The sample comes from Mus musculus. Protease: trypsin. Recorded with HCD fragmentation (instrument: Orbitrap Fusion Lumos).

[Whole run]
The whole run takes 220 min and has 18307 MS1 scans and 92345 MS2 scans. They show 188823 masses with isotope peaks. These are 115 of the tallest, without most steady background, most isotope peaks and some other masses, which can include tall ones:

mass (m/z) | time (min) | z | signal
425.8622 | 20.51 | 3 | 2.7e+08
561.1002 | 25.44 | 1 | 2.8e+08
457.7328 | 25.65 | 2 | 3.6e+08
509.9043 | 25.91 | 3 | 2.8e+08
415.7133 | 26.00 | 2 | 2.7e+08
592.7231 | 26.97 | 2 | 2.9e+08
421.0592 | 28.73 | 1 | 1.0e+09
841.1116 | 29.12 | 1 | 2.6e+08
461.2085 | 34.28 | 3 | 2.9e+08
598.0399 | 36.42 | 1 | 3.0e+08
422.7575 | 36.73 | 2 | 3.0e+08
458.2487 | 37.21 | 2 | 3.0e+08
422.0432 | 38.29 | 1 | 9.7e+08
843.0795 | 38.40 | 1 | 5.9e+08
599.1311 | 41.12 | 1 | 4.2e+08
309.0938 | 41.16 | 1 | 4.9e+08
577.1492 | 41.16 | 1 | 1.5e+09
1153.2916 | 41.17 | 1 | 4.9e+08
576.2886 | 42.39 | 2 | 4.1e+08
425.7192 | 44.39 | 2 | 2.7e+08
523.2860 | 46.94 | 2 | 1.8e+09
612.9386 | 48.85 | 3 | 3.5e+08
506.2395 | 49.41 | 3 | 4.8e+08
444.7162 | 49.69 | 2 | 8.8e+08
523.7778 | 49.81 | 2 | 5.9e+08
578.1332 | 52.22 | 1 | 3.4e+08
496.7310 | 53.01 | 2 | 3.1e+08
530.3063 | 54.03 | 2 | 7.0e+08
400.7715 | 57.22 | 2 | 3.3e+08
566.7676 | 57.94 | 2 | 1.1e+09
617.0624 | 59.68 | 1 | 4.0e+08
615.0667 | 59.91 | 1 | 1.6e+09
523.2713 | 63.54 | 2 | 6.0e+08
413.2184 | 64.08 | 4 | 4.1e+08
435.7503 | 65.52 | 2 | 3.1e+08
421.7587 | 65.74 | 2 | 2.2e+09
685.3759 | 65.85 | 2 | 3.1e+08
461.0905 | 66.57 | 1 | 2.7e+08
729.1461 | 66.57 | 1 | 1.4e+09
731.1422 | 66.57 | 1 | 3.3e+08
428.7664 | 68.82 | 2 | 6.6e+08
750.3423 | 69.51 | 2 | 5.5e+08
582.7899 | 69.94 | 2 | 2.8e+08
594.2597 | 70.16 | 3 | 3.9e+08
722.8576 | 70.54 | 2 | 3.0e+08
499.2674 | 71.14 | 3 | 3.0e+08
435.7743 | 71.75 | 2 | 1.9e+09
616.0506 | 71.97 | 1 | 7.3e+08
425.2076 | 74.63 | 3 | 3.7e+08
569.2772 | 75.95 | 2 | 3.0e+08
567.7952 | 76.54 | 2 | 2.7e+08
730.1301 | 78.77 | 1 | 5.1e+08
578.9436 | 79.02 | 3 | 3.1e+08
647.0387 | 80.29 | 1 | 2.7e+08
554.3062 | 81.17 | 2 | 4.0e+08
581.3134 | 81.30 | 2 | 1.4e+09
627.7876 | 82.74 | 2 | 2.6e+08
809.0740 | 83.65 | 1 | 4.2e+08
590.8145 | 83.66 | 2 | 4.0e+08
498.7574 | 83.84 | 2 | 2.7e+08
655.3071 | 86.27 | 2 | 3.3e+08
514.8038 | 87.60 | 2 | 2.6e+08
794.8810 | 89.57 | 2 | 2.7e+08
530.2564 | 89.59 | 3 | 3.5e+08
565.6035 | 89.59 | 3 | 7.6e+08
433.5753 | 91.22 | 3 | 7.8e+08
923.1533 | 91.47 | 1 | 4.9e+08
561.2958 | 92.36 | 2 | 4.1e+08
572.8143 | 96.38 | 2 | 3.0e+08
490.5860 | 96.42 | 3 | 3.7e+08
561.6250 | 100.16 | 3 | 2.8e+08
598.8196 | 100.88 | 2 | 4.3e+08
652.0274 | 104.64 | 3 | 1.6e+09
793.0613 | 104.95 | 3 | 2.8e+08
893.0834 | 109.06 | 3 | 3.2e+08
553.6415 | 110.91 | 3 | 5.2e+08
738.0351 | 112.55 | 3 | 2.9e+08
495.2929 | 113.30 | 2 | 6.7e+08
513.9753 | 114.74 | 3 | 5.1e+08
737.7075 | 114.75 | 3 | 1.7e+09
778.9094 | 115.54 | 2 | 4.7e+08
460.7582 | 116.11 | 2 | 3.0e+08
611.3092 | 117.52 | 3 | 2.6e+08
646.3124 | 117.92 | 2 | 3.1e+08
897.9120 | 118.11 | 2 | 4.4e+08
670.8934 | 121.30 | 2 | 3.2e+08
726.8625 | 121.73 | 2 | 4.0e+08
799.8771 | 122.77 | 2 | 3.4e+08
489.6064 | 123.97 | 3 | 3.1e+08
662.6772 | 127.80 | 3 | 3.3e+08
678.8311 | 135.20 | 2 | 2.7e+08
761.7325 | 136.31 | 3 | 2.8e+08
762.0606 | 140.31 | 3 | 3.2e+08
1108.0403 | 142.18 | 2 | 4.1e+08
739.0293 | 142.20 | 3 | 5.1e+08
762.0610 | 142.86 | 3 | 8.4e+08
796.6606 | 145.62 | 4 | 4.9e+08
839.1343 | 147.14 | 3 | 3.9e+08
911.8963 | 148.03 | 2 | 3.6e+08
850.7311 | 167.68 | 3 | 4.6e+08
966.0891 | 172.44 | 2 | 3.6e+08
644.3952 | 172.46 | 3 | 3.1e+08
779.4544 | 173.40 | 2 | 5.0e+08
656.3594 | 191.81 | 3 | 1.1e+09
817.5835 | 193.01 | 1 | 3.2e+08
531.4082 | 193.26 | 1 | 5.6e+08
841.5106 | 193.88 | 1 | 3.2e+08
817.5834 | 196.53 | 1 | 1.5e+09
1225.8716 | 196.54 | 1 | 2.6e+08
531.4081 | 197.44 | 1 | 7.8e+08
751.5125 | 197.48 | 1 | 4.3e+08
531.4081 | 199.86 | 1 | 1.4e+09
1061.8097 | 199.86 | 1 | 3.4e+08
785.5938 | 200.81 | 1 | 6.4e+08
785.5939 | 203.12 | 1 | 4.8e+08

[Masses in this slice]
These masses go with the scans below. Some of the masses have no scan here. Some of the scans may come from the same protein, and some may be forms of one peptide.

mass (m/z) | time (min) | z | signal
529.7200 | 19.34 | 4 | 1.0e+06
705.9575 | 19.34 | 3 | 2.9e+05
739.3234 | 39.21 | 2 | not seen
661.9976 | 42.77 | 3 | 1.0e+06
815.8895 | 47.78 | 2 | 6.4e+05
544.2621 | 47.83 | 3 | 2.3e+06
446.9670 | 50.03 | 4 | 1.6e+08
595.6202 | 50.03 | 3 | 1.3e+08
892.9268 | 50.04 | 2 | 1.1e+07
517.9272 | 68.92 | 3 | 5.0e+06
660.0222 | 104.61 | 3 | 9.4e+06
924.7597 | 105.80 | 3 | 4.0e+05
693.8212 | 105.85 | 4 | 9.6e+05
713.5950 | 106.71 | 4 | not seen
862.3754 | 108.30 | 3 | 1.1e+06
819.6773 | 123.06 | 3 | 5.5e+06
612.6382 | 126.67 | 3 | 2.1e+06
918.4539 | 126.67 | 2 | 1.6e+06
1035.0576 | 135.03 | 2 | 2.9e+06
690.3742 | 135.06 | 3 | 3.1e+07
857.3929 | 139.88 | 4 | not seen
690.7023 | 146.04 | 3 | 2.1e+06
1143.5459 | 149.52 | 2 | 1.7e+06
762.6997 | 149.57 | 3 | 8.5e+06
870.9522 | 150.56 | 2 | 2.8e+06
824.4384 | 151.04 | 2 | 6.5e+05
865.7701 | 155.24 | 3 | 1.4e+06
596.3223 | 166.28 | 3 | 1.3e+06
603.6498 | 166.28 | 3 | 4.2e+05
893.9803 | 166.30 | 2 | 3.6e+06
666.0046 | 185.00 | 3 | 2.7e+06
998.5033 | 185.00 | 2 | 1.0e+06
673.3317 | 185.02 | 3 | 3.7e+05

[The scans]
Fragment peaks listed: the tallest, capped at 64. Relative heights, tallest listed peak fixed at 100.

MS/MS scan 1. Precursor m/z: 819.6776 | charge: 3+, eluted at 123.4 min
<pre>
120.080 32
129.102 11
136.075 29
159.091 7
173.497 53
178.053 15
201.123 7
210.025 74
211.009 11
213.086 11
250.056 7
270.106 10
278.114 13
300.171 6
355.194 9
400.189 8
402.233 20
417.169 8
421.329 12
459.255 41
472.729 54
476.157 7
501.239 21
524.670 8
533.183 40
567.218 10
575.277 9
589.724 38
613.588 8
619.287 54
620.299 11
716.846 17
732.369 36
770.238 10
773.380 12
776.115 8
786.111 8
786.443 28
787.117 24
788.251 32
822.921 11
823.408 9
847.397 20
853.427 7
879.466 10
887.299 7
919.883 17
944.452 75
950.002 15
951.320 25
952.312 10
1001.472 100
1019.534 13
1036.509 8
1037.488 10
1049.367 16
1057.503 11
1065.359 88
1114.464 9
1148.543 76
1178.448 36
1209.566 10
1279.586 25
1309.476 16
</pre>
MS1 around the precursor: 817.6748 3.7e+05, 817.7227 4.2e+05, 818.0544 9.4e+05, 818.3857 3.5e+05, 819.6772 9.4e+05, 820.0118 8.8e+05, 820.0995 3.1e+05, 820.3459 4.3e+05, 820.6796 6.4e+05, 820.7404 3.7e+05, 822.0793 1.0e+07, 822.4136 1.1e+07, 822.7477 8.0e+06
Peak labels:
y4	402.233
y5	459.255
y6	619.287
y7	732.369
y8	847.397
y9	944.452
y9^2+	472.729
y10	1001.472
y10^2+	501.239
y11	1148.543
y12	1279.586
b7	788.251
b8	951.320
b8^2+	476.157
b9	1065.359
b9^2+	533.183
b10	1178.448
b10^2+	589.724
b11	1309.476
b16^2+	919.883
y1-18	129.102
b7-18	770.238
b9-17^2+	524.670
int. PD	213.086
int. GPD	270.106
int. YN	278.114
immonium F	120.080
immonium Y	136.075
Ranking: {"DM[Oxidation]HGDSEYNIMFGPDIC[Carbamidomethyl]GPGTK": "almost certain"}
From: Calreticulin (Calr, P14211)

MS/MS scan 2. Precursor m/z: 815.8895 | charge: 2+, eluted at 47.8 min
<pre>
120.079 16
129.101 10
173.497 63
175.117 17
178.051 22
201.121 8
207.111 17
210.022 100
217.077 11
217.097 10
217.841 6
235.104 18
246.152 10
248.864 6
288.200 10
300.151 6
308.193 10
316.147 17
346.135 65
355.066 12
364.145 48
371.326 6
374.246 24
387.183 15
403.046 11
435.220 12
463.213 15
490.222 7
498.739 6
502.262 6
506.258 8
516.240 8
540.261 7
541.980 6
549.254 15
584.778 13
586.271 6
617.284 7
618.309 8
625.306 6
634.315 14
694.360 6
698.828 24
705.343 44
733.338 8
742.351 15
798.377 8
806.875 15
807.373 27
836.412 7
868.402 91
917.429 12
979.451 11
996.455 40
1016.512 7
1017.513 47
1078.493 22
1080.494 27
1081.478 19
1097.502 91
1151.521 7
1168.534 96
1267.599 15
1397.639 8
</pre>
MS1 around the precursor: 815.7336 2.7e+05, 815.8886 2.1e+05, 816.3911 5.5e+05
Peak labels:
y1	175.117
y2	246.152
y3	374.246
y5	618.309
y6	705.343
y7	868.402
y8	996.455
y8^2+	498.739
y9	1097.502
y9^2+	549.254
y10	1168.534
y10^2+	584.778
y11	1267.599
y11^2+	634.315
y12^2+	698.828
y13^2+	742.351
b2	235.104
b3	364.145
b4	463.213
y8-17^2+	490.222
y10-17	1151.521
y11-18^2+	625.306
y13-18^2+	733.338
b2-18	217.097
b3-18	346.135
b5-18	516.240
b6-18	617.284
a2	207.111
a4	435.220
prec-18^2+	806.875
prec-17^2+	807.373
int. SE	217.077
int. EVA	300.151
int. SEV	316.147
int. SEVA	387.183
immonium F	120.079
Ranking: {"FSEVATQYSEDKAR": "almost certain"}
From: Peptidyl-prolyl cis-trans isomerase NIMA-interacting 4 (Pin4, Q9CWW6)

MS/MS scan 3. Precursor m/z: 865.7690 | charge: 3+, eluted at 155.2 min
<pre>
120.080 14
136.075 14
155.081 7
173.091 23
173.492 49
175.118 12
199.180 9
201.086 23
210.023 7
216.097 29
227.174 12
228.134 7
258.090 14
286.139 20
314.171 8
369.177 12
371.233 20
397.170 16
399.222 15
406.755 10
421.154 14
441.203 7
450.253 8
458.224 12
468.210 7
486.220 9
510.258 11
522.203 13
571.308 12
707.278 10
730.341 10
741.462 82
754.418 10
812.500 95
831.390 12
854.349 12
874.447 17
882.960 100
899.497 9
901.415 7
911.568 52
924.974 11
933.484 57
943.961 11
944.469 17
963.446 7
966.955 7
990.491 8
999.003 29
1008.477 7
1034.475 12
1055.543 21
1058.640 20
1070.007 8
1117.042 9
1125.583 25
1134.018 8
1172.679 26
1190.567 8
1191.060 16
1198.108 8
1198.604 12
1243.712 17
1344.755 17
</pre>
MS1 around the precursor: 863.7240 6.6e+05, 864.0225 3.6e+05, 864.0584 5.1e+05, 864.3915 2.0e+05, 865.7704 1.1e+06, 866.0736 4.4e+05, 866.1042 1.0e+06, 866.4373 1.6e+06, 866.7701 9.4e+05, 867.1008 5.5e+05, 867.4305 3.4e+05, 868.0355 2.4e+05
Peak labels:
y1	175.118
y6	741.462
y6^2+	371.233
y7	812.500
y7^2+	406.755
y8	911.568
y9	1058.640
y10	1172.679
y11	1243.712
y12	1344.755
y13^2+	754.418
y15^2+	882.960
y16^2+	933.484
y17^2+	999.003
y18^2+	1055.543
y21^2+	1198.108
b2	201.086
b5	486.220
b7	730.341
b8	831.390
y15-17^2+	874.447
y16-17^2+	924.974
y17-17^2+	990.491
b5-18	468.210
a2	173.091
a5	458.224
int. LL-28	199.180
int. LL	227.174
int. PC[Carbamidomethyl]	258.090
int. N[Deamidated]GL	286.139
int. N[Deamidated]GLL	399.222
int. PC[Carbamidomethyl]Y	421.154
int. TPC[Carbamidomethyl]Y	522.203
int. PC[Carbamidomethyl]YTAN	707.278
immonium F	120.080
immonium Y	136.075
y21^2+ M+1	1198.604
Ranking: {"AEN[Deamidated]GLLMTPC[Carbamidomethyl]YTANFVAPEVLKR": "highly likely"}
From: Ribosomal protein S6 kinase alpha-3 (Rps6ka3, P18654) (or a close relative)

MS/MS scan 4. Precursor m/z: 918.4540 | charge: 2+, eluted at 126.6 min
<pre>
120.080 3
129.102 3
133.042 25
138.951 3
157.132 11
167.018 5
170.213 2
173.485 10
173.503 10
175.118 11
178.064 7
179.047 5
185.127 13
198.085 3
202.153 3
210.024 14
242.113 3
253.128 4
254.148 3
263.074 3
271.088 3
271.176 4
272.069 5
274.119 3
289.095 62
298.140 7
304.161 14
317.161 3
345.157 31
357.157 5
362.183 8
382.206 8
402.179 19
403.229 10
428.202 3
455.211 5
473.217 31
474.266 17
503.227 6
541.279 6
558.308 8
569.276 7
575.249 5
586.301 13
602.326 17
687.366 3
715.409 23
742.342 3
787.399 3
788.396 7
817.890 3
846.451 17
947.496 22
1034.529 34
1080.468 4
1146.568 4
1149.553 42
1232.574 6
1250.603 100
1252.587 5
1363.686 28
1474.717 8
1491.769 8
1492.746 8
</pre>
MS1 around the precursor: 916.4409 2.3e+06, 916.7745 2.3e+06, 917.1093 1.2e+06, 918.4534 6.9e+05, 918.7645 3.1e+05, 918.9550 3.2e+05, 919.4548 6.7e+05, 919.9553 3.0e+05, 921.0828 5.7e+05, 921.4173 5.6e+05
Peak labels:
y1	175.118
y2	304.161
y3	403.229
y4	474.266
y5	602.326
y6	715.409
y7	846.451
y8	947.496
y9	1034.529
y10	1149.553
y11	1250.603
y12	1363.686
b2	185.127
b3	345.157
b4	473.217
b5	586.301
y13-17	1474.717
b4-18	455.211
b5-17	569.276
a2	157.132
a3	317.161
a5	558.308
int. LC[Carbamidomethyl]	274.119
int. C[Carbamidomethyl]Q	289.095
int. LC[Carbamidomethyl]Q	402.179
int. C[Carbamidomethyl]QIT	503.227
immonium C(cam)	133.042
Ranking: {"ALC[Carbamidomethyl]QITDSTMLQAVER": "almost certain"}
From: Coatomer subunit gamma-1 (Copg1, Q9QZE5)

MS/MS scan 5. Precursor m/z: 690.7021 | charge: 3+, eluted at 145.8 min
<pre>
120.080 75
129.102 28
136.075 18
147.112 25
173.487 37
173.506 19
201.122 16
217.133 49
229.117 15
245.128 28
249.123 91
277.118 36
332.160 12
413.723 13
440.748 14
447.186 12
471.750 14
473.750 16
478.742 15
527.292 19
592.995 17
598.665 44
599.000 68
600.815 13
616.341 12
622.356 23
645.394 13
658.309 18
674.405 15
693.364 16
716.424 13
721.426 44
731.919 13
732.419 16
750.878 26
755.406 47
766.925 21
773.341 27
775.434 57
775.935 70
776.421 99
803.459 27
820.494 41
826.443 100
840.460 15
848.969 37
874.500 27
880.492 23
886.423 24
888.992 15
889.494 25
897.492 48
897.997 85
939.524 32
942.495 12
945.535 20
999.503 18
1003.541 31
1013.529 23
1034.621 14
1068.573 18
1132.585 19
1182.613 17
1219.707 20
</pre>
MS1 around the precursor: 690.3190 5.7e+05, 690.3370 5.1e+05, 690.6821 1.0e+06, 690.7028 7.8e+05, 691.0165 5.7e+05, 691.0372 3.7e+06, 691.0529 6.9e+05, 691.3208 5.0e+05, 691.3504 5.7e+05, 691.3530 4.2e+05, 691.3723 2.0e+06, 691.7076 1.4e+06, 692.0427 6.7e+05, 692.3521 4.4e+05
Peak labels:
y1	147.112
y5	622.356
y6	721.426
y7	820.494
y9	1034.621
y11	1219.707
y12^2+	674.405
y13^2+	731.919
y14^2+	775.434
y15^2+	848.969
y16^2+	897.492
y16^3+	598.665
b2	277.118
y1-18	129.102
y14-17^2+	766.925
y15-17^2+	840.460
a2	249.123
int. PFS	332.160
int. PFSN[Deamidated]	447.186
immonium F	120.080
y16^3+ M+1	599.000
y13^2+ M+1	732.419
y14^2+ M+1	775.935
y16^2+ M+1	897.997
Ranking: {"FEPFSN[Deamidated]KGQTLVVQFTVK": "almost certain"}
From: Calreticulin (Calr, P14211)

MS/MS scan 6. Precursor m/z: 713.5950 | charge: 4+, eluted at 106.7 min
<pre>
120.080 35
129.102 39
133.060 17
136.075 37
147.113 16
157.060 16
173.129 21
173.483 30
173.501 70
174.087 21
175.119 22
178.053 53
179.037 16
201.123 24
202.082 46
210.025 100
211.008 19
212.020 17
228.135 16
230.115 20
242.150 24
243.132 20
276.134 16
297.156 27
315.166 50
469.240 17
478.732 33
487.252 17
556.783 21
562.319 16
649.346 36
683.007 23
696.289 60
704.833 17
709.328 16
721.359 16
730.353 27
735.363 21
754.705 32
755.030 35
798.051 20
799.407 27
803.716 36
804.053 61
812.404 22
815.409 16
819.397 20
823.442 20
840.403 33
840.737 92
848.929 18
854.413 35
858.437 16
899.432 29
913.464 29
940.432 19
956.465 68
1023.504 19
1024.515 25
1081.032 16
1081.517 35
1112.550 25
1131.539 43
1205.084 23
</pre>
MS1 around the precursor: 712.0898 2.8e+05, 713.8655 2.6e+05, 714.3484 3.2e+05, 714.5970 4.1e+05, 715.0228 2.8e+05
Peak labels:
y1	175.119
y4	562.319
y5	649.346
y6	812.404
y7	899.432
y8	956.465
y8^2+	478.732
y10	1112.550
y10^2+	556.783
y13^2+	735.363
y14^2+	799.407
y15^2+	848.929
y16^2+	913.464
y18^2+	1023.504
y19^2+	1081.032
y20^2+	1131.539
y20^3+	754.705
y21^2+	1205.084
y21^3+	803.716
b2	202.082
b3	315.166
b3-18	297.156
a2	174.087
prec-17^4+	709.328
int. SI-28	173.129
int. SI	201.123
int. IQ	242.150
int. QF	276.134
immonium F	120.080
immonium Y	136.075
y21^3+ M+1	804.053
Ranking: {"NSIQFTDGYEVKEDIGVGSYSVC[Carbamidomethyl]KR": "almost certain"}
From: Ribosomal protein S6 kinase alpha-3 (Rps6ka3, P18654)

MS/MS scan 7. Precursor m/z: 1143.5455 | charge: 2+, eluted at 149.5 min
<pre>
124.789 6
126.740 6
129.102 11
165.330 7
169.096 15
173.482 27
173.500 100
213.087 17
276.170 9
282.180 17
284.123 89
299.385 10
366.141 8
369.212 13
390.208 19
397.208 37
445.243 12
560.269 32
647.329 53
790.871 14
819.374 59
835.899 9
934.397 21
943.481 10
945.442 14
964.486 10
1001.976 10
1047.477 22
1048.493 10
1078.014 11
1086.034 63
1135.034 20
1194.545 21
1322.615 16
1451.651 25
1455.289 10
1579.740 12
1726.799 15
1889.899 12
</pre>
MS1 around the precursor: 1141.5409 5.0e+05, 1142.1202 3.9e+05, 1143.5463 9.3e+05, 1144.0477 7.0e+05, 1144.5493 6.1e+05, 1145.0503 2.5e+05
Peak labels:
y3	390.208
y5	647.329
y7	819.374
y8	934.397
y9	1047.477
y10	1194.545
y11	1322.615
y12	1451.651
y13	1579.740
y14	1726.799
y15	1889.899
y15^2+	945.442
y16^2+	1001.976
y18^2+	1086.034
b2	213.087
b3	284.123
b4	397.208
b5	560.269
b8	964.486
a4	369.212
prec-17^2+	1135.034
int. PA	169.096
int. FK	276.170
int. PAI	282.180
int. PAIY	445.243
Ranking: {"DPAIYFKEQFLDGDAWTNR": "almost certain"}
From: Calreticulin (Calr, P14211)

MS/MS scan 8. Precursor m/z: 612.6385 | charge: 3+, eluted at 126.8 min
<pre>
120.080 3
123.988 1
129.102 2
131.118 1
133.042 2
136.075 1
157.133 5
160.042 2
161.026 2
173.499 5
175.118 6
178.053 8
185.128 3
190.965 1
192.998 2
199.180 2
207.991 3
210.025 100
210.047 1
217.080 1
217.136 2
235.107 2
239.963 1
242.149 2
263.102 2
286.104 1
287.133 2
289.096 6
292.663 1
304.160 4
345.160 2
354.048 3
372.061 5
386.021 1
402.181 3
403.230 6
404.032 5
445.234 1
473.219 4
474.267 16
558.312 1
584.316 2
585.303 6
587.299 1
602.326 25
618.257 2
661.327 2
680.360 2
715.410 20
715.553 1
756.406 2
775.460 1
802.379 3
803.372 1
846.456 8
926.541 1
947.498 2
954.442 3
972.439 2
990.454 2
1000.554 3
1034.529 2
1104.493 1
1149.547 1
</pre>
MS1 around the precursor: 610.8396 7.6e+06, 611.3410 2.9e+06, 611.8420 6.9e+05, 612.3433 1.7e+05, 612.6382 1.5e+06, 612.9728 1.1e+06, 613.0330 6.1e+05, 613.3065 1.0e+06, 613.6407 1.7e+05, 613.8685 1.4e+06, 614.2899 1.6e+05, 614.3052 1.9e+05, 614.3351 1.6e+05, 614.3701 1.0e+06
Same neutral mass as scan 4, at another charge and at about the same time. Shared peaks include scan 4's y3, y4, y5, y6, y7, y8, y9 and y10.
Peak labels:
y1	175.118
y2	304.160
y3	403.230
y4	474.267
y5	602.326
y6	715.410
y7	846.456
y8	947.498
y9	1034.529
y10	1149.547
b2	185.128
b3	345.160
b4	473.219
b7	802.379
b9	990.454
y2-17	287.133
y5-18	584.316
y5-17	585.303
y5-18^2+	292.663
b9-18	972.439
a2	157.133
int. LC[Carbamidomethyl]Q	402.181
immonium C(cam)	133.042
Ranking: {"ALC[Carbamidomethyl]QITDSTMLQAVER": "almost certain"}
From: Coatomer subunit gamma-1 (Copg1, Q9QZE5)

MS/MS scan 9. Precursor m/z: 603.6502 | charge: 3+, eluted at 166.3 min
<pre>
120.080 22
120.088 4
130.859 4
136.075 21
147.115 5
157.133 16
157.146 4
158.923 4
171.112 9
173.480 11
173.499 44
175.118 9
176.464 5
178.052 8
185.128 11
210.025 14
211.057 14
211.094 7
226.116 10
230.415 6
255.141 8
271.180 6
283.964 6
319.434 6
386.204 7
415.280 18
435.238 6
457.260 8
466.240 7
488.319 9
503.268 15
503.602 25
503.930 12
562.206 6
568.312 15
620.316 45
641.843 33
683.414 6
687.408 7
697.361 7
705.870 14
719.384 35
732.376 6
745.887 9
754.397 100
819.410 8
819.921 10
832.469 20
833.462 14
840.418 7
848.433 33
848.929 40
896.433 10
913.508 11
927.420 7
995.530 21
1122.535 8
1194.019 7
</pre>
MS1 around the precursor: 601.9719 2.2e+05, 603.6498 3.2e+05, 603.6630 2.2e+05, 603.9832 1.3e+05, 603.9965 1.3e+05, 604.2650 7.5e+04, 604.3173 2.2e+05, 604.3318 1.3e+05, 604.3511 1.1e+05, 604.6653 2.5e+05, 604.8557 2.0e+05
Peak labels: none
Ranking: no reliable match

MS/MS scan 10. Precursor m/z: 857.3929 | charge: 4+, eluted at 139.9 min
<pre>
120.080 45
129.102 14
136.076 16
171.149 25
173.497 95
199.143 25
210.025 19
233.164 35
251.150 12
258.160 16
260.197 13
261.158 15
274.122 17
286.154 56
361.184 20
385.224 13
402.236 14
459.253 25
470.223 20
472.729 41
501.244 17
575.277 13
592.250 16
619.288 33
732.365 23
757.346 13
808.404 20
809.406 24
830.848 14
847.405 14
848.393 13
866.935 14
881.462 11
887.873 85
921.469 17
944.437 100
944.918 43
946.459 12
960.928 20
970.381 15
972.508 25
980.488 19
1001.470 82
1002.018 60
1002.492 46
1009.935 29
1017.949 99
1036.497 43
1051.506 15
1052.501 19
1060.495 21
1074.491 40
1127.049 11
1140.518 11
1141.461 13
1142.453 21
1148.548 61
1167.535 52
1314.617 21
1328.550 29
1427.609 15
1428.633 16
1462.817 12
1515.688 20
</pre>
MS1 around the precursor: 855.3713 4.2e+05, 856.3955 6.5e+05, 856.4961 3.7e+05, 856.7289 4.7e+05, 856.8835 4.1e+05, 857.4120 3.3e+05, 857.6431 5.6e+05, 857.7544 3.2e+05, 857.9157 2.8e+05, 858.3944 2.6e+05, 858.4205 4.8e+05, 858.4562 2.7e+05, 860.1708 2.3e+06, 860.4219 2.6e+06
Compared with scan 1, this peptide measures about 969.53 Da heavier. Shared peaks include that scan's y6, y7, y8, y9, y9^2+, y10, y10^2+ and y11. Shifted by that mass, divided by the ion's charge: that scan's b8^2+ to 960.928 (b17^2+ here), b9^2+ to 1017.949 (b18^2+ here), b10^2+ to 1074.491 (b19^2+ here).
Peak labels:
y4	402.236
y5	459.253
y6	619.288
y7	732.365
y8	847.405
y9	944.437
y9^2+	472.729
y10	1001.470
y10^2+	501.244
y11	1148.548
b2	261.158
b17^2+	960.928
b18^2+	1017.949
b19^2+	1074.491
y1-18	129.102
a2	233.164
int. PSGLD	470.223
immonium F	120.080
immonium Y	136.076
Ranking: {"LFPSGLDQKDMHGDSEYNIMFGPDIC[Carbamidomethyl]GPGTK": "highly likely"}
From: Calreticulin (Calr, P14211)

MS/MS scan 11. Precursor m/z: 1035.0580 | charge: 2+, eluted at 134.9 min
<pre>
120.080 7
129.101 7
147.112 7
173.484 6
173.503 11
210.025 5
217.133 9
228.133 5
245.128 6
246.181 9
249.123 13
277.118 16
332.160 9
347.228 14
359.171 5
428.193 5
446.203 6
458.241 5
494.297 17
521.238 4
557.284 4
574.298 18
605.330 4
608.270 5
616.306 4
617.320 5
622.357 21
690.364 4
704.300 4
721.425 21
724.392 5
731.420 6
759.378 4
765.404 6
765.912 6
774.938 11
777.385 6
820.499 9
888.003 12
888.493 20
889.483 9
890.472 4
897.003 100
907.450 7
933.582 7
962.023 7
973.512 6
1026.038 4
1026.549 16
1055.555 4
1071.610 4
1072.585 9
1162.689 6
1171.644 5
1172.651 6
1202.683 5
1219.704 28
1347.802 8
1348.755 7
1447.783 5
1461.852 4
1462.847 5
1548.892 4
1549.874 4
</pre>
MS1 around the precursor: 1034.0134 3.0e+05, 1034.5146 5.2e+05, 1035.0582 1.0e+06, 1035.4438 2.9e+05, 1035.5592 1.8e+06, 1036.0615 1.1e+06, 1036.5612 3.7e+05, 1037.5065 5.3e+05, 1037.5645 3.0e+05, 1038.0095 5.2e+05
Against scan 5, the neutral mass is about 0.98 Da lighter. Shared peaks include that scan's b2, y1, y5, y6, y7 and y11. Moved by the same mass, divided by the ion's charge: scan 5's y13^2+ to 731.420, y14^2+ to 774.938, y16^2+ to 897.003.
Peak labels:
y1	147.112
y2	246.181
y3	347.228
y4	494.297
y5	622.357
y6	721.425
y7	820.499
y8	933.582
y10	1162.689
y11	1219.704
y12	1347.802
y13	1461.852
y13^2+	731.420
y14	1548.892
y14^2+	774.938
y16^2+	897.003
b2	277.118
b4	521.238
b5	608.270
b13	1447.783
b13^2+	724.392
b17^2+	962.023
y1-18	129.101
y5-17	605.330
y11-17	1202.683
y16-18^2+	888.003
y16-17^2+	888.493
b6-18	704.300
b11-18^2+	616.306
a2	249.123
prec-18^2+	1026.038
prec-17^2+	1026.549
int. PF-28	217.133
int. VQ	228.133
int. PF	245.128
int. PFS	332.160
int. PFSN	446.203
int. PFSNK	574.298
immonium F	120.080
y13 M+1	1462.847
Ranking: {"FEPFSNKGQTLVVQFTVK": "almost certain"}
From: Calreticulin (Calr, P14211)

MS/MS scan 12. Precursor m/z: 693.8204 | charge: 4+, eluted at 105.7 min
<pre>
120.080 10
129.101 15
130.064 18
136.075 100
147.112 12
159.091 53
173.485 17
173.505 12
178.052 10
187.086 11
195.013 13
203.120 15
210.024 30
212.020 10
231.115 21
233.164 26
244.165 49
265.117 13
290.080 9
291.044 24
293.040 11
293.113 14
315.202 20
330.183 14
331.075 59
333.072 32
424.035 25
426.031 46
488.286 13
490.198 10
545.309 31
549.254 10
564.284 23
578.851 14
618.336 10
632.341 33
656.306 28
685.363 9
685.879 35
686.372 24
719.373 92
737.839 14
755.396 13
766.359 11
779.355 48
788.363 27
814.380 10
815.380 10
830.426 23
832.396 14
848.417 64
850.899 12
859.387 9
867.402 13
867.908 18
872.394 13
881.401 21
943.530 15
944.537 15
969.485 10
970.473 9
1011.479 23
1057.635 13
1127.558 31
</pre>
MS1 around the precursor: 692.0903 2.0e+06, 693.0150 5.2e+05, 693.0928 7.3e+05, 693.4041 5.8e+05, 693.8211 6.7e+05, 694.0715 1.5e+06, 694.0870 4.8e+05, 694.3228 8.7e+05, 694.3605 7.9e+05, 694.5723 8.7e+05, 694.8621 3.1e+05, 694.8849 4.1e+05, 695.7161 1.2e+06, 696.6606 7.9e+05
Peak labels:
y1	147.112
y2	244.165
y4	488.286
y5	545.309
y6	632.341
y7	719.373
y8	848.417
y9	1011.479
b4	490.198
b7	832.396
b9^2+	549.254
b11^2+	656.306
b12^2+	737.839
b13^2+	788.363
b14^2+	881.401
y1-18	129.101
b7-18	814.380
b13-18^2+	779.355
b14-18^2+	872.394
int. YT	265.117
int. C[Carbamidomethyl]E	290.080
int. YE	293.113
immonium F	120.080
immonium Y	136.075
immonium W	159.091
b7-18 M+1	815.380
Ranking: {"LSC[Carbamidomethyl]EVKDQHVDYTWYESSGPFPK": "almost certain"}
From: CD48 antigen (Cd48, Q18PH8)

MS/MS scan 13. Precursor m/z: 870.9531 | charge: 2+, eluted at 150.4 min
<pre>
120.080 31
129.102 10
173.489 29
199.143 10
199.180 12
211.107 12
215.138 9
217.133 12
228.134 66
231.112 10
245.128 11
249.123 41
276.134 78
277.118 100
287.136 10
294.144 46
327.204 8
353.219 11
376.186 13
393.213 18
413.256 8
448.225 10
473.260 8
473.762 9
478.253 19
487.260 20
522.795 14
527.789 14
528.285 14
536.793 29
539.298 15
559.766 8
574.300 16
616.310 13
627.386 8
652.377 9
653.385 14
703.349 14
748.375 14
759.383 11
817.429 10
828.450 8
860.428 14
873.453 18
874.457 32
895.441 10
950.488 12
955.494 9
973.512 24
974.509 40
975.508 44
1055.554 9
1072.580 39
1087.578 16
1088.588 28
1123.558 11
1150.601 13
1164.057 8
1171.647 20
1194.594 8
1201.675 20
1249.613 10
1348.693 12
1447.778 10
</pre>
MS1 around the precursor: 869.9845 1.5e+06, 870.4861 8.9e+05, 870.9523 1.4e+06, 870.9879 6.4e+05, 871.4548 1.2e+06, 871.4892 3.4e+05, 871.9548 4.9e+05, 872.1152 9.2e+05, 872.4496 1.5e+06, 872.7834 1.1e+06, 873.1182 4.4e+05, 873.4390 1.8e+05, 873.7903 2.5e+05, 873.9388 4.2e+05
Relative to scan 11, this peptide measures about 328.21 Da lighter. Shared peaks include scan 11's b2. Moved by the same mass: that scan's y5 to 294.144 (y2 here), y6 to 393.213 (y3 here).
Peak labels:
y2	294.144
y3	393.213
b2	277.118
b11	1249.613
b12	1348.693
y2-18	276.134
y3-17	376.186
y8-17	874.457
b10-18^2+	559.766
b11-18^2+	616.310
a2	249.123
int. GQT	287.136
int. VVQ	327.204
int. PFSNK	574.300
immonium F	120.080
Ranking: {"FEPFSNKGQTLVVQF": "more likely than not"}
From: Calreticulin (Calr, P14211), if the peptide is right

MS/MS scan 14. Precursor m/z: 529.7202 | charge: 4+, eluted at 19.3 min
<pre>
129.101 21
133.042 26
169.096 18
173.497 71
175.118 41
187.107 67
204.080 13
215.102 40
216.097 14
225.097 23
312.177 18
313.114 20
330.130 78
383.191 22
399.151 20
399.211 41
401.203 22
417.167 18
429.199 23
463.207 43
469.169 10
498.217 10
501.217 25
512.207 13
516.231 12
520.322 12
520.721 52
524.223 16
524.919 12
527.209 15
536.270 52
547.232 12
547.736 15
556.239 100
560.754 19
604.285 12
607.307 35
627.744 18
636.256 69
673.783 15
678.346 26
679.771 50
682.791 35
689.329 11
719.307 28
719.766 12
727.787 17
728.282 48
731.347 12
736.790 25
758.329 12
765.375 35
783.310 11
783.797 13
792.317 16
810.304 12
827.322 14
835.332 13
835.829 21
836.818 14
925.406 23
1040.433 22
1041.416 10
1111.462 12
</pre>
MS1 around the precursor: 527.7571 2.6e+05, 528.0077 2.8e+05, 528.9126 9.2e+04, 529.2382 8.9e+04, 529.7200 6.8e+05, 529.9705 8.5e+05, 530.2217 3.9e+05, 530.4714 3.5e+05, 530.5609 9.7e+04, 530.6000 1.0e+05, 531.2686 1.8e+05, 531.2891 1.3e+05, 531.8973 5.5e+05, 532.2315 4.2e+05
Peak labels:
y1	175.118
y2	312.177
y3	399.211
y4	536.270
y5	607.307
y6	678.346
y7	765.375
y7^2+	383.191
y8	925.406
y8^2+	463.207
y9	1040.433
y9^2+	520.721
y10	1111.462
y10^2+	556.239
y11^2+	636.256
y12^2+	679.771
y13^2+	736.790
b2	215.102
b3	330.130
b4	429.199
b5	516.231
b7	758.329
y9-17^2+	512.207
y10-18^2+	547.232
y11-17^2+	627.744
y13-18^2+	727.787
y13-17^2+	728.282
y14-17^2+	792.317
y15-18^2+	835.332
y15-17^2+	835.829
b5-18	498.217
a2	187.107
a4	401.203
int. SQ	216.097
int. HS	225.097
immonium C(cam)	133.042
y10-18^2+ M+1	547.736
Ranking: {"VDDVSQNSC[Carbamidomethyl]ADC[Carbamidomethyl]SAAHSHR": "almost certain"}
From: Tyrosine-protein phosphatase non-receptor type 12 (Ptpn12, P35831)

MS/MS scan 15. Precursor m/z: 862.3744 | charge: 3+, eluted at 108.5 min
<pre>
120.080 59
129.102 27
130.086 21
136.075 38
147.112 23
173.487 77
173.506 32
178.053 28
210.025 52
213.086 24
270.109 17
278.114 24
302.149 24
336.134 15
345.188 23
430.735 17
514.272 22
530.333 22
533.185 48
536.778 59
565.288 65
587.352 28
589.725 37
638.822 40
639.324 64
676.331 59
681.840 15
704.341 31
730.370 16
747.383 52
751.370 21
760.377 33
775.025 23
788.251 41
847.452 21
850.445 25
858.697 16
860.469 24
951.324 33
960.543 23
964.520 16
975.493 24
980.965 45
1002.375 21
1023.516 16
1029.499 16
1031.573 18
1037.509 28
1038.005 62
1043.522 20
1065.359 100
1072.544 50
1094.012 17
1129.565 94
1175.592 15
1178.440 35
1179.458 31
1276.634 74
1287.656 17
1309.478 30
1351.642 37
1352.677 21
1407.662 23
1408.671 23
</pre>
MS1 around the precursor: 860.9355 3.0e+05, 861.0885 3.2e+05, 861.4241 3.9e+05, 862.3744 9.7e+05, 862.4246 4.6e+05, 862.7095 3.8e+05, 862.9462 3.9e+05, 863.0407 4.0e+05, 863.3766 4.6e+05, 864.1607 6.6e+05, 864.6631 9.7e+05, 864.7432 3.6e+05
Compared with scan 1, the neutral mass is about 128.09 Da heavier. Recurring here: scan 1's b7, b8, b9, b9^2+, b10, b10^2+ and b11. Moved by the same mass: that scan's y4 to 530.333 (y5 here), y5 to 587.352 (y6 here), y6 to 747.383 (y7 here), y7 to 860.469 (y8 here), y8 to 975.493 (y9 here).
Peak labels:
y1	147.112
y5	530.333
y6	587.352
y7	747.383
y8	860.469
y8^2+	430.735
y9	975.493
y10	1072.544
y10^2+	536.778
y11	1129.565
y11^2+	565.288
y12	1276.634
y12^2+	638.822
y13	1407.662
y13^2+	704.341
y21^3+	775.025
b7	788.251
b8	951.324
b9	1065.359
b9^2+	533.185
b10	1178.440
b10^2+	589.725
b11	1309.478
y1-18	129.102
y1-17	130.086
int. PD	213.086
int. GPD	270.109
int. YN	278.114
int. FGP	302.149
immonium F	120.080
immonium Y	136.075
y13 M+1	1408.671
Ranking: {"DM[Oxidation]HGDSEYNIMFGPDIC[Carbamidomethyl]GPGTKK": "almost certain"}
From: Calreticulin (Calr, P14211)

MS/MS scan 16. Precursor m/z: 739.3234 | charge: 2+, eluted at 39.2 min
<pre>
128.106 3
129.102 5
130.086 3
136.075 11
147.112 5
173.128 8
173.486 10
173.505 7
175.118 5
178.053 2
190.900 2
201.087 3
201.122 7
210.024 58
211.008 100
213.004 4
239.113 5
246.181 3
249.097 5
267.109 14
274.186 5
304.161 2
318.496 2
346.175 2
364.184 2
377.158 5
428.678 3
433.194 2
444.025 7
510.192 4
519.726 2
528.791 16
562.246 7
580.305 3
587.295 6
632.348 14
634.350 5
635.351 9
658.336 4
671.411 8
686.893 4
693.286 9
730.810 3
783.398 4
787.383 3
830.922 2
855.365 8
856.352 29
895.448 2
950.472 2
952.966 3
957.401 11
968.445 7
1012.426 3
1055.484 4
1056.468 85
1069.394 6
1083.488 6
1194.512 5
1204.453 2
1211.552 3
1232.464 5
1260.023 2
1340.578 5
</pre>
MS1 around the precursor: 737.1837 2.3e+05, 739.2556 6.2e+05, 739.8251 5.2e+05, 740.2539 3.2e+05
Peak labels:
y1	147.112
y2	246.181
y6	580.305
y8	855.365
y9	968.445
y10	1083.488
y11	1211.552
y12	1340.578
b2	267.109
b4	510.192
b10	1069.394
b11	1232.464
y1-18	129.102
y1-17	130.086
y11-17	1194.512
b2-18	249.097
b3-18	377.158
a2	239.113
prec-17^2+	730.810
immonium Y	136.075
Ranking: {"HEQN[Deamidated]IDC[Carbamidomethyl]GGGYVK": "almost certain"}
From: Calreticulin (Calr, P14211)

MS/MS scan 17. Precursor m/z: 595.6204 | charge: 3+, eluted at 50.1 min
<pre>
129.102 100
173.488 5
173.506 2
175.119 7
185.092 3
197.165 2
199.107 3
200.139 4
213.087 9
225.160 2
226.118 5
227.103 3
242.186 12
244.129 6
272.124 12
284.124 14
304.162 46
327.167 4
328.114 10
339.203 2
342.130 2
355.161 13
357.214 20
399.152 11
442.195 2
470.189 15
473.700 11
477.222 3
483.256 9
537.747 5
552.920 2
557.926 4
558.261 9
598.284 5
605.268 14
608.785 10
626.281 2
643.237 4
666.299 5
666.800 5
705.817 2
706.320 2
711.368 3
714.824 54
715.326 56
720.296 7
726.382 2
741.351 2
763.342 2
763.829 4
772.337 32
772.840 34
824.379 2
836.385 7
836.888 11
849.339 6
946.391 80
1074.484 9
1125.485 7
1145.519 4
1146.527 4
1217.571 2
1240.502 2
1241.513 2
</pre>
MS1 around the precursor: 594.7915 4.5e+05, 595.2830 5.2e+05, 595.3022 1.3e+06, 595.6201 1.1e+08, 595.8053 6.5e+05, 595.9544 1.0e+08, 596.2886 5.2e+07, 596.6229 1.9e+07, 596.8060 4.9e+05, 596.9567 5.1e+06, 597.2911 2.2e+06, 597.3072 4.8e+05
Peak labels:
y1	175.119
y2	304.162
y4	605.268
y5	720.296
y6	849.339
y7	946.391
y7^2+	473.700
y8	1074.484
y8^2+	537.747
y9	1145.519
y10^2+	608.785
y11^2+	666.299
y12^2+	714.824
y13^2+	772.337
y14^2+	836.385
y14^3+	557.926
b2	242.186
b3	357.214
b7	711.368
b13^2+	741.351
y12-18^2+	705.817
y13-17^2+	763.829
b2-17	225.160
b3-18	339.203
int. DP-28	185.092
int. PE-28	199.107
int. AK	200.139
int. DP	213.087
int. PE	227.103
int. KD	244.129
int. PDA	284.124
int. DPD	328.114
int. PED	342.130
int. PDAA	355.161
int. DPDA	399.152
int. PDAAK	483.256
int. PEDWD	643.237
y11^2+ M+1	666.800
y12-18^2+ M+1	706.320
y12^2+ M+1	715.326
y13^2+ M+1	772.840
y14^2+ M+1	836.888
y9 M+1	1146.527
Ranking: {"IKDPDAAKPEDWDER": "almost certain"}
From: Calreticulin (Calr, P14211)

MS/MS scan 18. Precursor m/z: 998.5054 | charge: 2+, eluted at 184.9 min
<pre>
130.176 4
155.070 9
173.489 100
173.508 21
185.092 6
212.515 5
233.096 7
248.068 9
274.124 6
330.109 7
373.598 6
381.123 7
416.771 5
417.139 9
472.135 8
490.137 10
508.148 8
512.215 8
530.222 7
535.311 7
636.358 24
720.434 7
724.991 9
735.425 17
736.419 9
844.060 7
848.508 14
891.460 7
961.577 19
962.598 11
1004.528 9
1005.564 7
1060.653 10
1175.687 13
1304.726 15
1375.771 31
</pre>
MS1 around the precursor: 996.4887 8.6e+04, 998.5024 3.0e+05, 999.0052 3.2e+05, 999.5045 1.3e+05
Peak labels:
y5	535.311
y6	636.358
y7	735.425
y8	848.508
y9	961.577
y10	1060.653
y11	1175.687
y12	1304.726
y13	1375.771
b4	508.148
y14-17^2+	736.419
b3-18	330.109
b4-18	490.137
a2	233.096
int. SC[Carbamidomethyl]	248.068
int. C[Carbamidomethyl]I	274.124
Ranking: {"EMSC[Carbamidomethyl]IAEDVIIVTSSLTK": "almost certain"}
From: Coatomer subunit gamma-1 (Copg1, Q9QZE5)

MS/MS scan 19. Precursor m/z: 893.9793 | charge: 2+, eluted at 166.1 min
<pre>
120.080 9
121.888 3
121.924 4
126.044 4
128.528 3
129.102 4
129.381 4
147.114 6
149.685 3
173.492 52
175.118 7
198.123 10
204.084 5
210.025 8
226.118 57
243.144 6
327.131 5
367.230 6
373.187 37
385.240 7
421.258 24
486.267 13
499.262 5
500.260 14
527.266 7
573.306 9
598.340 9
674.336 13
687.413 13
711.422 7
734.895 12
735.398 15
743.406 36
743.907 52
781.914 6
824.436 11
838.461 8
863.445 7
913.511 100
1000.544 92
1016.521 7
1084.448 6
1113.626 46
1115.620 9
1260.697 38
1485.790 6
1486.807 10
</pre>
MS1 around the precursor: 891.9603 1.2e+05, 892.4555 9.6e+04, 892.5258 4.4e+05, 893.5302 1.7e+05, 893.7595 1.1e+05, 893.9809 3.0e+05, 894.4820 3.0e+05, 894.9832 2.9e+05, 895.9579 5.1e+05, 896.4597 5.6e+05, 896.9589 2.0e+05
Peak labels:
y1	175.118
y6	687.413
y8	913.511
y9	1000.544
y10	1113.626
y11	1260.697
y13	1485.790
y13^2+	743.406
b5	527.266
b6	674.336
y13-17^2+	734.895
int. PQ-28	198.123
int. PQ	226.118
int. PQF	373.187
int. PQFLS	573.306
immonium F	120.080
y13-17^2+ M+1	735.398
y13^2+ M+1	743.907
Ranking: {"LGMPQFLSPEAQSLLR": "highly likely"}
From: Ribosomal protein S6 kinase alpha-3 (Rps6ka3, P18654)

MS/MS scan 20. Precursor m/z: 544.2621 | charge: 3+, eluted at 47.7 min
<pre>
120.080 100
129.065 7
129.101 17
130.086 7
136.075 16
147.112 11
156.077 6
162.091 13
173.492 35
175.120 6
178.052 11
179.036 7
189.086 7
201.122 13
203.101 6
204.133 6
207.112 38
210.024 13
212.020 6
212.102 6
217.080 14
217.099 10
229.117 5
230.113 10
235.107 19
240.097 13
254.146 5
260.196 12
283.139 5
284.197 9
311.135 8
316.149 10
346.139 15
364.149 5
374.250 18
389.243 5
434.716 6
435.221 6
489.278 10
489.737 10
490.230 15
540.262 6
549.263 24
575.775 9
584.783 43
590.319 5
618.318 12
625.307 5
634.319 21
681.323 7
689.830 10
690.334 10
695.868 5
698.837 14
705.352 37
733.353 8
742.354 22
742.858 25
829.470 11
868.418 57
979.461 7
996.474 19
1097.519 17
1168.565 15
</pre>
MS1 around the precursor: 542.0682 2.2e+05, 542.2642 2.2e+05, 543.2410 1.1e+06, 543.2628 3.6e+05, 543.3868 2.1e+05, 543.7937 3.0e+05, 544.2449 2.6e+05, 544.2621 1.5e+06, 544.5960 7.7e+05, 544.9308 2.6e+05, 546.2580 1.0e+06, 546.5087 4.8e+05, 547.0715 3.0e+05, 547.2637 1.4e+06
The same neutral mass as scan 2, in a different charge state and at about the same time. Recurring here: that scan's y7, y8, y9, y9^2+, y10^2+, y11^2+, y12^2+ and y13^2+.
Peak labels:
y1	175.120
y3	374.250
y4	489.278
y5	618.318
y6	705.352
y7	868.418
y7^2+	434.716
y8	996.474
y9	1097.519
y9^2+	549.263
y10	1168.565
y10^2+	584.783
y11^2+	634.319
y12^2+	698.837
y13^2+	742.354
b2	235.107
b3	364.149
y8-18^2+	489.737
y8-17^2+	490.230
y9-18^2+	540.262
y10-18^2+	575.775
y11-18^2+	625.307
y12-18^2+	689.830
y13-18^2+	733.353
b2-18	217.099
b3-18	346.139
a2	207.112
int. SE-28	189.086
int. EV-28	201.122
int. TQ-18	212.102
int. SE	217.080
int. EV	229.117
int. TQ	230.113
int. SEV	316.149
immonium F	120.080
immonium Y	136.075
y12-18^2+ M+1	690.334
y13^2+ M+1	742.858
Ranking: {"FSEVATQYSEDKAR": "almost certain"}
From: Peptidyl-prolyl cis-trans isomerase NIMA-interacting 4 (Pin4, Q9CWW6)

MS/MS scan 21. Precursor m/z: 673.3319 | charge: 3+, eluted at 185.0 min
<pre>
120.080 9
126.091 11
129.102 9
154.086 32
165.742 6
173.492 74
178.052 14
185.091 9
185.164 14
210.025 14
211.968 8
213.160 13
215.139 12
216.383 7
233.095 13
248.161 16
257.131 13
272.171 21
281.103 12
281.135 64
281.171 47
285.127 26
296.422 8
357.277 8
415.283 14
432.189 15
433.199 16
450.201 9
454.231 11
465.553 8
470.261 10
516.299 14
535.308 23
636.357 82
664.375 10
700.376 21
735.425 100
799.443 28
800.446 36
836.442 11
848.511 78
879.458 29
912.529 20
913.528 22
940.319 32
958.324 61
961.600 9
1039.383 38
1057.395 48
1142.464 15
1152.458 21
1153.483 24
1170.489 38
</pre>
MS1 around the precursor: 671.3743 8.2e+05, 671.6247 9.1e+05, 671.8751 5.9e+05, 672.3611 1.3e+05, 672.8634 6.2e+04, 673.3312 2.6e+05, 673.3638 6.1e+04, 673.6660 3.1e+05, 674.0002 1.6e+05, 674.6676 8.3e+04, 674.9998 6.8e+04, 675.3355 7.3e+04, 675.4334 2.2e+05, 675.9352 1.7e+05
Peak labels:
y2	248.161
y5	535.308
y6	636.357
y7	735.425
y8	848.511
y9	961.600
y16^2+	879.458
b8	958.324
b9	1057.395
b10	1170.489
y1-18	129.102
b8-18	940.319
b9-18	1039.383
b10-18	1152.458
a2	233.095
int. VI-28	185.164
int. VI	213.160
int. LT	215.139
int. SC[Carbamidomethyl]IA	432.189
Ranking: {"EMSC[Carbamidomethyl]IAEDVIIVTSSLTK + a sodium ion in place of a proton (+21.982 Da) (site open)": "about even"}
From: Coatomer subunit gamma-1 (Copg1, Q9QZE5), if the peptide is right

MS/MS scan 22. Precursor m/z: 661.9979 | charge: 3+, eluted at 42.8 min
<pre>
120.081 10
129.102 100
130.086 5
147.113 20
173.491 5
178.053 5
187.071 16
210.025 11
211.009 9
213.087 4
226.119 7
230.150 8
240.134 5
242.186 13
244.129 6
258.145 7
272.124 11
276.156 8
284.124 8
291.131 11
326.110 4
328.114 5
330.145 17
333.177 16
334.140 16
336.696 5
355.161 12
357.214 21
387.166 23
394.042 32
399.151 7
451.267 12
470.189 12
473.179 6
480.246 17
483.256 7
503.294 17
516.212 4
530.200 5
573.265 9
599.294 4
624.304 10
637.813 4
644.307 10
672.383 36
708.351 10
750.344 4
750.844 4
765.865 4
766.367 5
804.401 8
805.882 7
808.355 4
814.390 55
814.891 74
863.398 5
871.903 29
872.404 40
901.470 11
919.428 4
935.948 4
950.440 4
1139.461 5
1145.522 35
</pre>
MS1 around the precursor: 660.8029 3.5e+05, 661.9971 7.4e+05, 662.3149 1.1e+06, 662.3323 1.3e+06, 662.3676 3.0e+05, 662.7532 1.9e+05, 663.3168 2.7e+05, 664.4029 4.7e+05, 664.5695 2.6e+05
Compared with scan 17, this peptide measures about 199.13 Da heavier. Recurring here: scan 17's b2 and b3. Shifted by that mass, divided by the ion's charge: scan 17's y2 to 503.294 (y4 here), y4 to 804.401 (y6 here), y5 to 919.428 (y7 here), y7 to 1145.522 (y9 here), y7^2+ to 573.265 (y9^2+ here).
Peak labels:
y1	147.113
y4	503.294
y6	804.401
y7	919.428
y9	1145.522
y9^2+	573.265
y12^2+	708.351
y13^2+	765.865
y14^2+	814.390
y15^2+	871.903
y16^2+	935.948
y16^3+	624.304
b2	242.186
b3	357.214
y1-18	129.102
y1-17	130.086
y15-17^2+	863.398
int. PDA	284.124
int. DPD	328.114
int. PDAA	355.161
int. DPDA	399.151
int. PDAAK	483.256
y13^2+ M+1	766.367
y14^2+ M+1	814.891
y15^2+ M+1	872.404
Ranking: {"IKDPDAAKPEDWDERAK": "almost certain"}
From: Calreticulin (Calr, P14211)

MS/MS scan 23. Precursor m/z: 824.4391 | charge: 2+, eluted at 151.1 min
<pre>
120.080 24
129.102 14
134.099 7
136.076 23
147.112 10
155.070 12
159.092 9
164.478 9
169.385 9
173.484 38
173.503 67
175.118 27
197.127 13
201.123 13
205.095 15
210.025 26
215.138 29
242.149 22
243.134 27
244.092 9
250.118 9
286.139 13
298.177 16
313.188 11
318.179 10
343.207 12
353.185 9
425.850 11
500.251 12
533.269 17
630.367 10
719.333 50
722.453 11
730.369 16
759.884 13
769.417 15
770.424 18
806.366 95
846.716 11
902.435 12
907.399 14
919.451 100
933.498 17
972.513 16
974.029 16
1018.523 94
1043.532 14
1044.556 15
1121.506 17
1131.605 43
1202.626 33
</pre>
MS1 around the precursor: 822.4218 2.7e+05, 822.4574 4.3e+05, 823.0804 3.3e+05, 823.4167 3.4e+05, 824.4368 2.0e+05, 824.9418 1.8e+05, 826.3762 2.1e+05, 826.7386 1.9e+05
Peak labels:
y1	175.118
y4	533.269
y6	719.333
y7	806.366
y8	919.451
y9	1018.523
y10	1131.605
y11	1202.626
b2	205.095
b3	318.179
b6	630.367
y8-17	902.435
b5-17	500.251
int. LS	201.123
int. LQ	242.149
int. LQA	313.188
immonium F	120.080
Ranking: {"GFLQALVLSGETQER": "almost certain"}
From: PH and SEC7 domain-containing protein 4 (Psd4, Q8BLR5)

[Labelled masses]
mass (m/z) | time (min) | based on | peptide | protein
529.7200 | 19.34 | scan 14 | VDDVSQNSC[Carbamidomethyl]ADC[Carbamidomethyl]SAAHSHR | Ptpn12
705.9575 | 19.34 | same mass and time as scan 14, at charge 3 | VDDVSQNSC[Carbamidomethyl]ADC[Carbamidomethyl]SAAHSHR | Ptpn12
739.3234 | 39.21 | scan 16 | HEQN[Deamidated]IDC[Carbamidomethyl]GGGYVK | Calr
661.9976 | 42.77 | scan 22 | IKDPDAAKPEDWDERAK | Calr
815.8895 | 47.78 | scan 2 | FSEVATQYSEDKAR | Pin4
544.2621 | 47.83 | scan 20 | FSEVATQYSEDKAR | Pin4
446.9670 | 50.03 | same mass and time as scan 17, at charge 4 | IKDPDAAKPEDWDER | Calr
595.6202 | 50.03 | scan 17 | IKDPDAAKPEDWDER | Calr
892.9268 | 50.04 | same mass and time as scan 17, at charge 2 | IKDPDAAKPEDWDER | Calr
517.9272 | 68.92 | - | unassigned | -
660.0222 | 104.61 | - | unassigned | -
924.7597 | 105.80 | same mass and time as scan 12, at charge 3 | LSC[Carbamidomethyl]EVKDQHVDYTWYESSGPFPK | Cd48
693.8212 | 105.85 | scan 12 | LSC[Carbamidomethyl]EVKDQHVDYTWYESSGPFPK | Cd48
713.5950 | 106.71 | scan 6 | NSIQFTDGYEVKEDIGVGSYSVC[Carbamidomethyl]KR | Rps6ka3
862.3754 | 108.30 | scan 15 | DM[Oxidation]HGDSEYNIMFGPDIC[Carbamidomethyl]GPGTKK | Calr
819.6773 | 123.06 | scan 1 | DM[Oxidation]HGDSEYNIMFGPDIC[Carbamidomethyl]GPGTK | Calr
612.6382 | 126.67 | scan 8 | ALC[Carbamidomethyl]QITDSTMLQAVER | Copg1
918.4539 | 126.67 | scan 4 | ALC[Carbamidomethyl]QITDSTMLQAVER | Copg1
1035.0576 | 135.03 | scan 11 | FEPFSNKGQTLVVQFTVK | Calr
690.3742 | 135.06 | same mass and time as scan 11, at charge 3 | FEPFSNKGQTLVVQFTVK | Calr
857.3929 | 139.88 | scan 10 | LFPSGLDQKDMHGDSEYNIMFGPDIC[Carbamidomethyl]GPGTK | Calr
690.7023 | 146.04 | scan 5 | FEPFSN[Deamidated]KGQTLVVQFTVK | Calr
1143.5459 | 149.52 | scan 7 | DPAIYFKEQFLDGDAWTNR | Calr
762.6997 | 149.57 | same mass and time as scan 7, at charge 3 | DPAIYFKEQFLDGDAWTNR | Calr
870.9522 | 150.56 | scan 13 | FEPFSNKGQTLVVQF (uncertain) | Calr, if the peptide is right
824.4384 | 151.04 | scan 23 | GFLQALVLSGETQER | Psd4
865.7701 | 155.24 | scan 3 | AEN[Deamidated]GLLMTPC[Carbamidomethyl]YTANFVAPEVLKR | Rps6ka3 (or a close relative)
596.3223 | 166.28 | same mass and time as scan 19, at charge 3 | LGMPQFLSPEAQSLLR | Rps6ka3
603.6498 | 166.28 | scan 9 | unassigned | -
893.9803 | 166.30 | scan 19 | LGMPQFLSPEAQSLLR | Rps6ka3
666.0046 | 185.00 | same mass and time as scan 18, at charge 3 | EMSC[Carbamidomethyl]IAEDVIIVTSSLTK | Copg1
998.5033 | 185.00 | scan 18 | EMSC[Carbamidomethyl]IAEDVIIVTSSLTK | Copg1
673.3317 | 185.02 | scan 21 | EMSC[Carbamidomethyl]IAEDVIIVTSSLTK, carrying a sodium ion in place of a proton (+21.982 Da) at an undetermined site (only a guess) | Copg1, if the peptide is right

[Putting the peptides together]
- Scans 1, 5, 7, 10, 11, 15, 16, 17 and 22: 8 peptides of Calreticulin (Calr, P14211). These scans cover residues 18-36, 81-143 and 208-224 of its 416 residues. Scan 13 may belong here too.
- Scans 3, 6 and 19: 3 peptides of Ribosomal protein S6 kinase alpha-3 (Rps6ka3, P18654). These scans cover residues 285-300, 414-438 and 570-592 of its 740 residues. 1 of the peptides could also come from a close relative.
- Scans 4, 8 and 18: 2 peptides of Coatomer subunit gamma-1 (Copg1, Q9QZE5). These scans cover residues 94-111 and 127-142 of its 874 residues. Scan 21 may belong here too.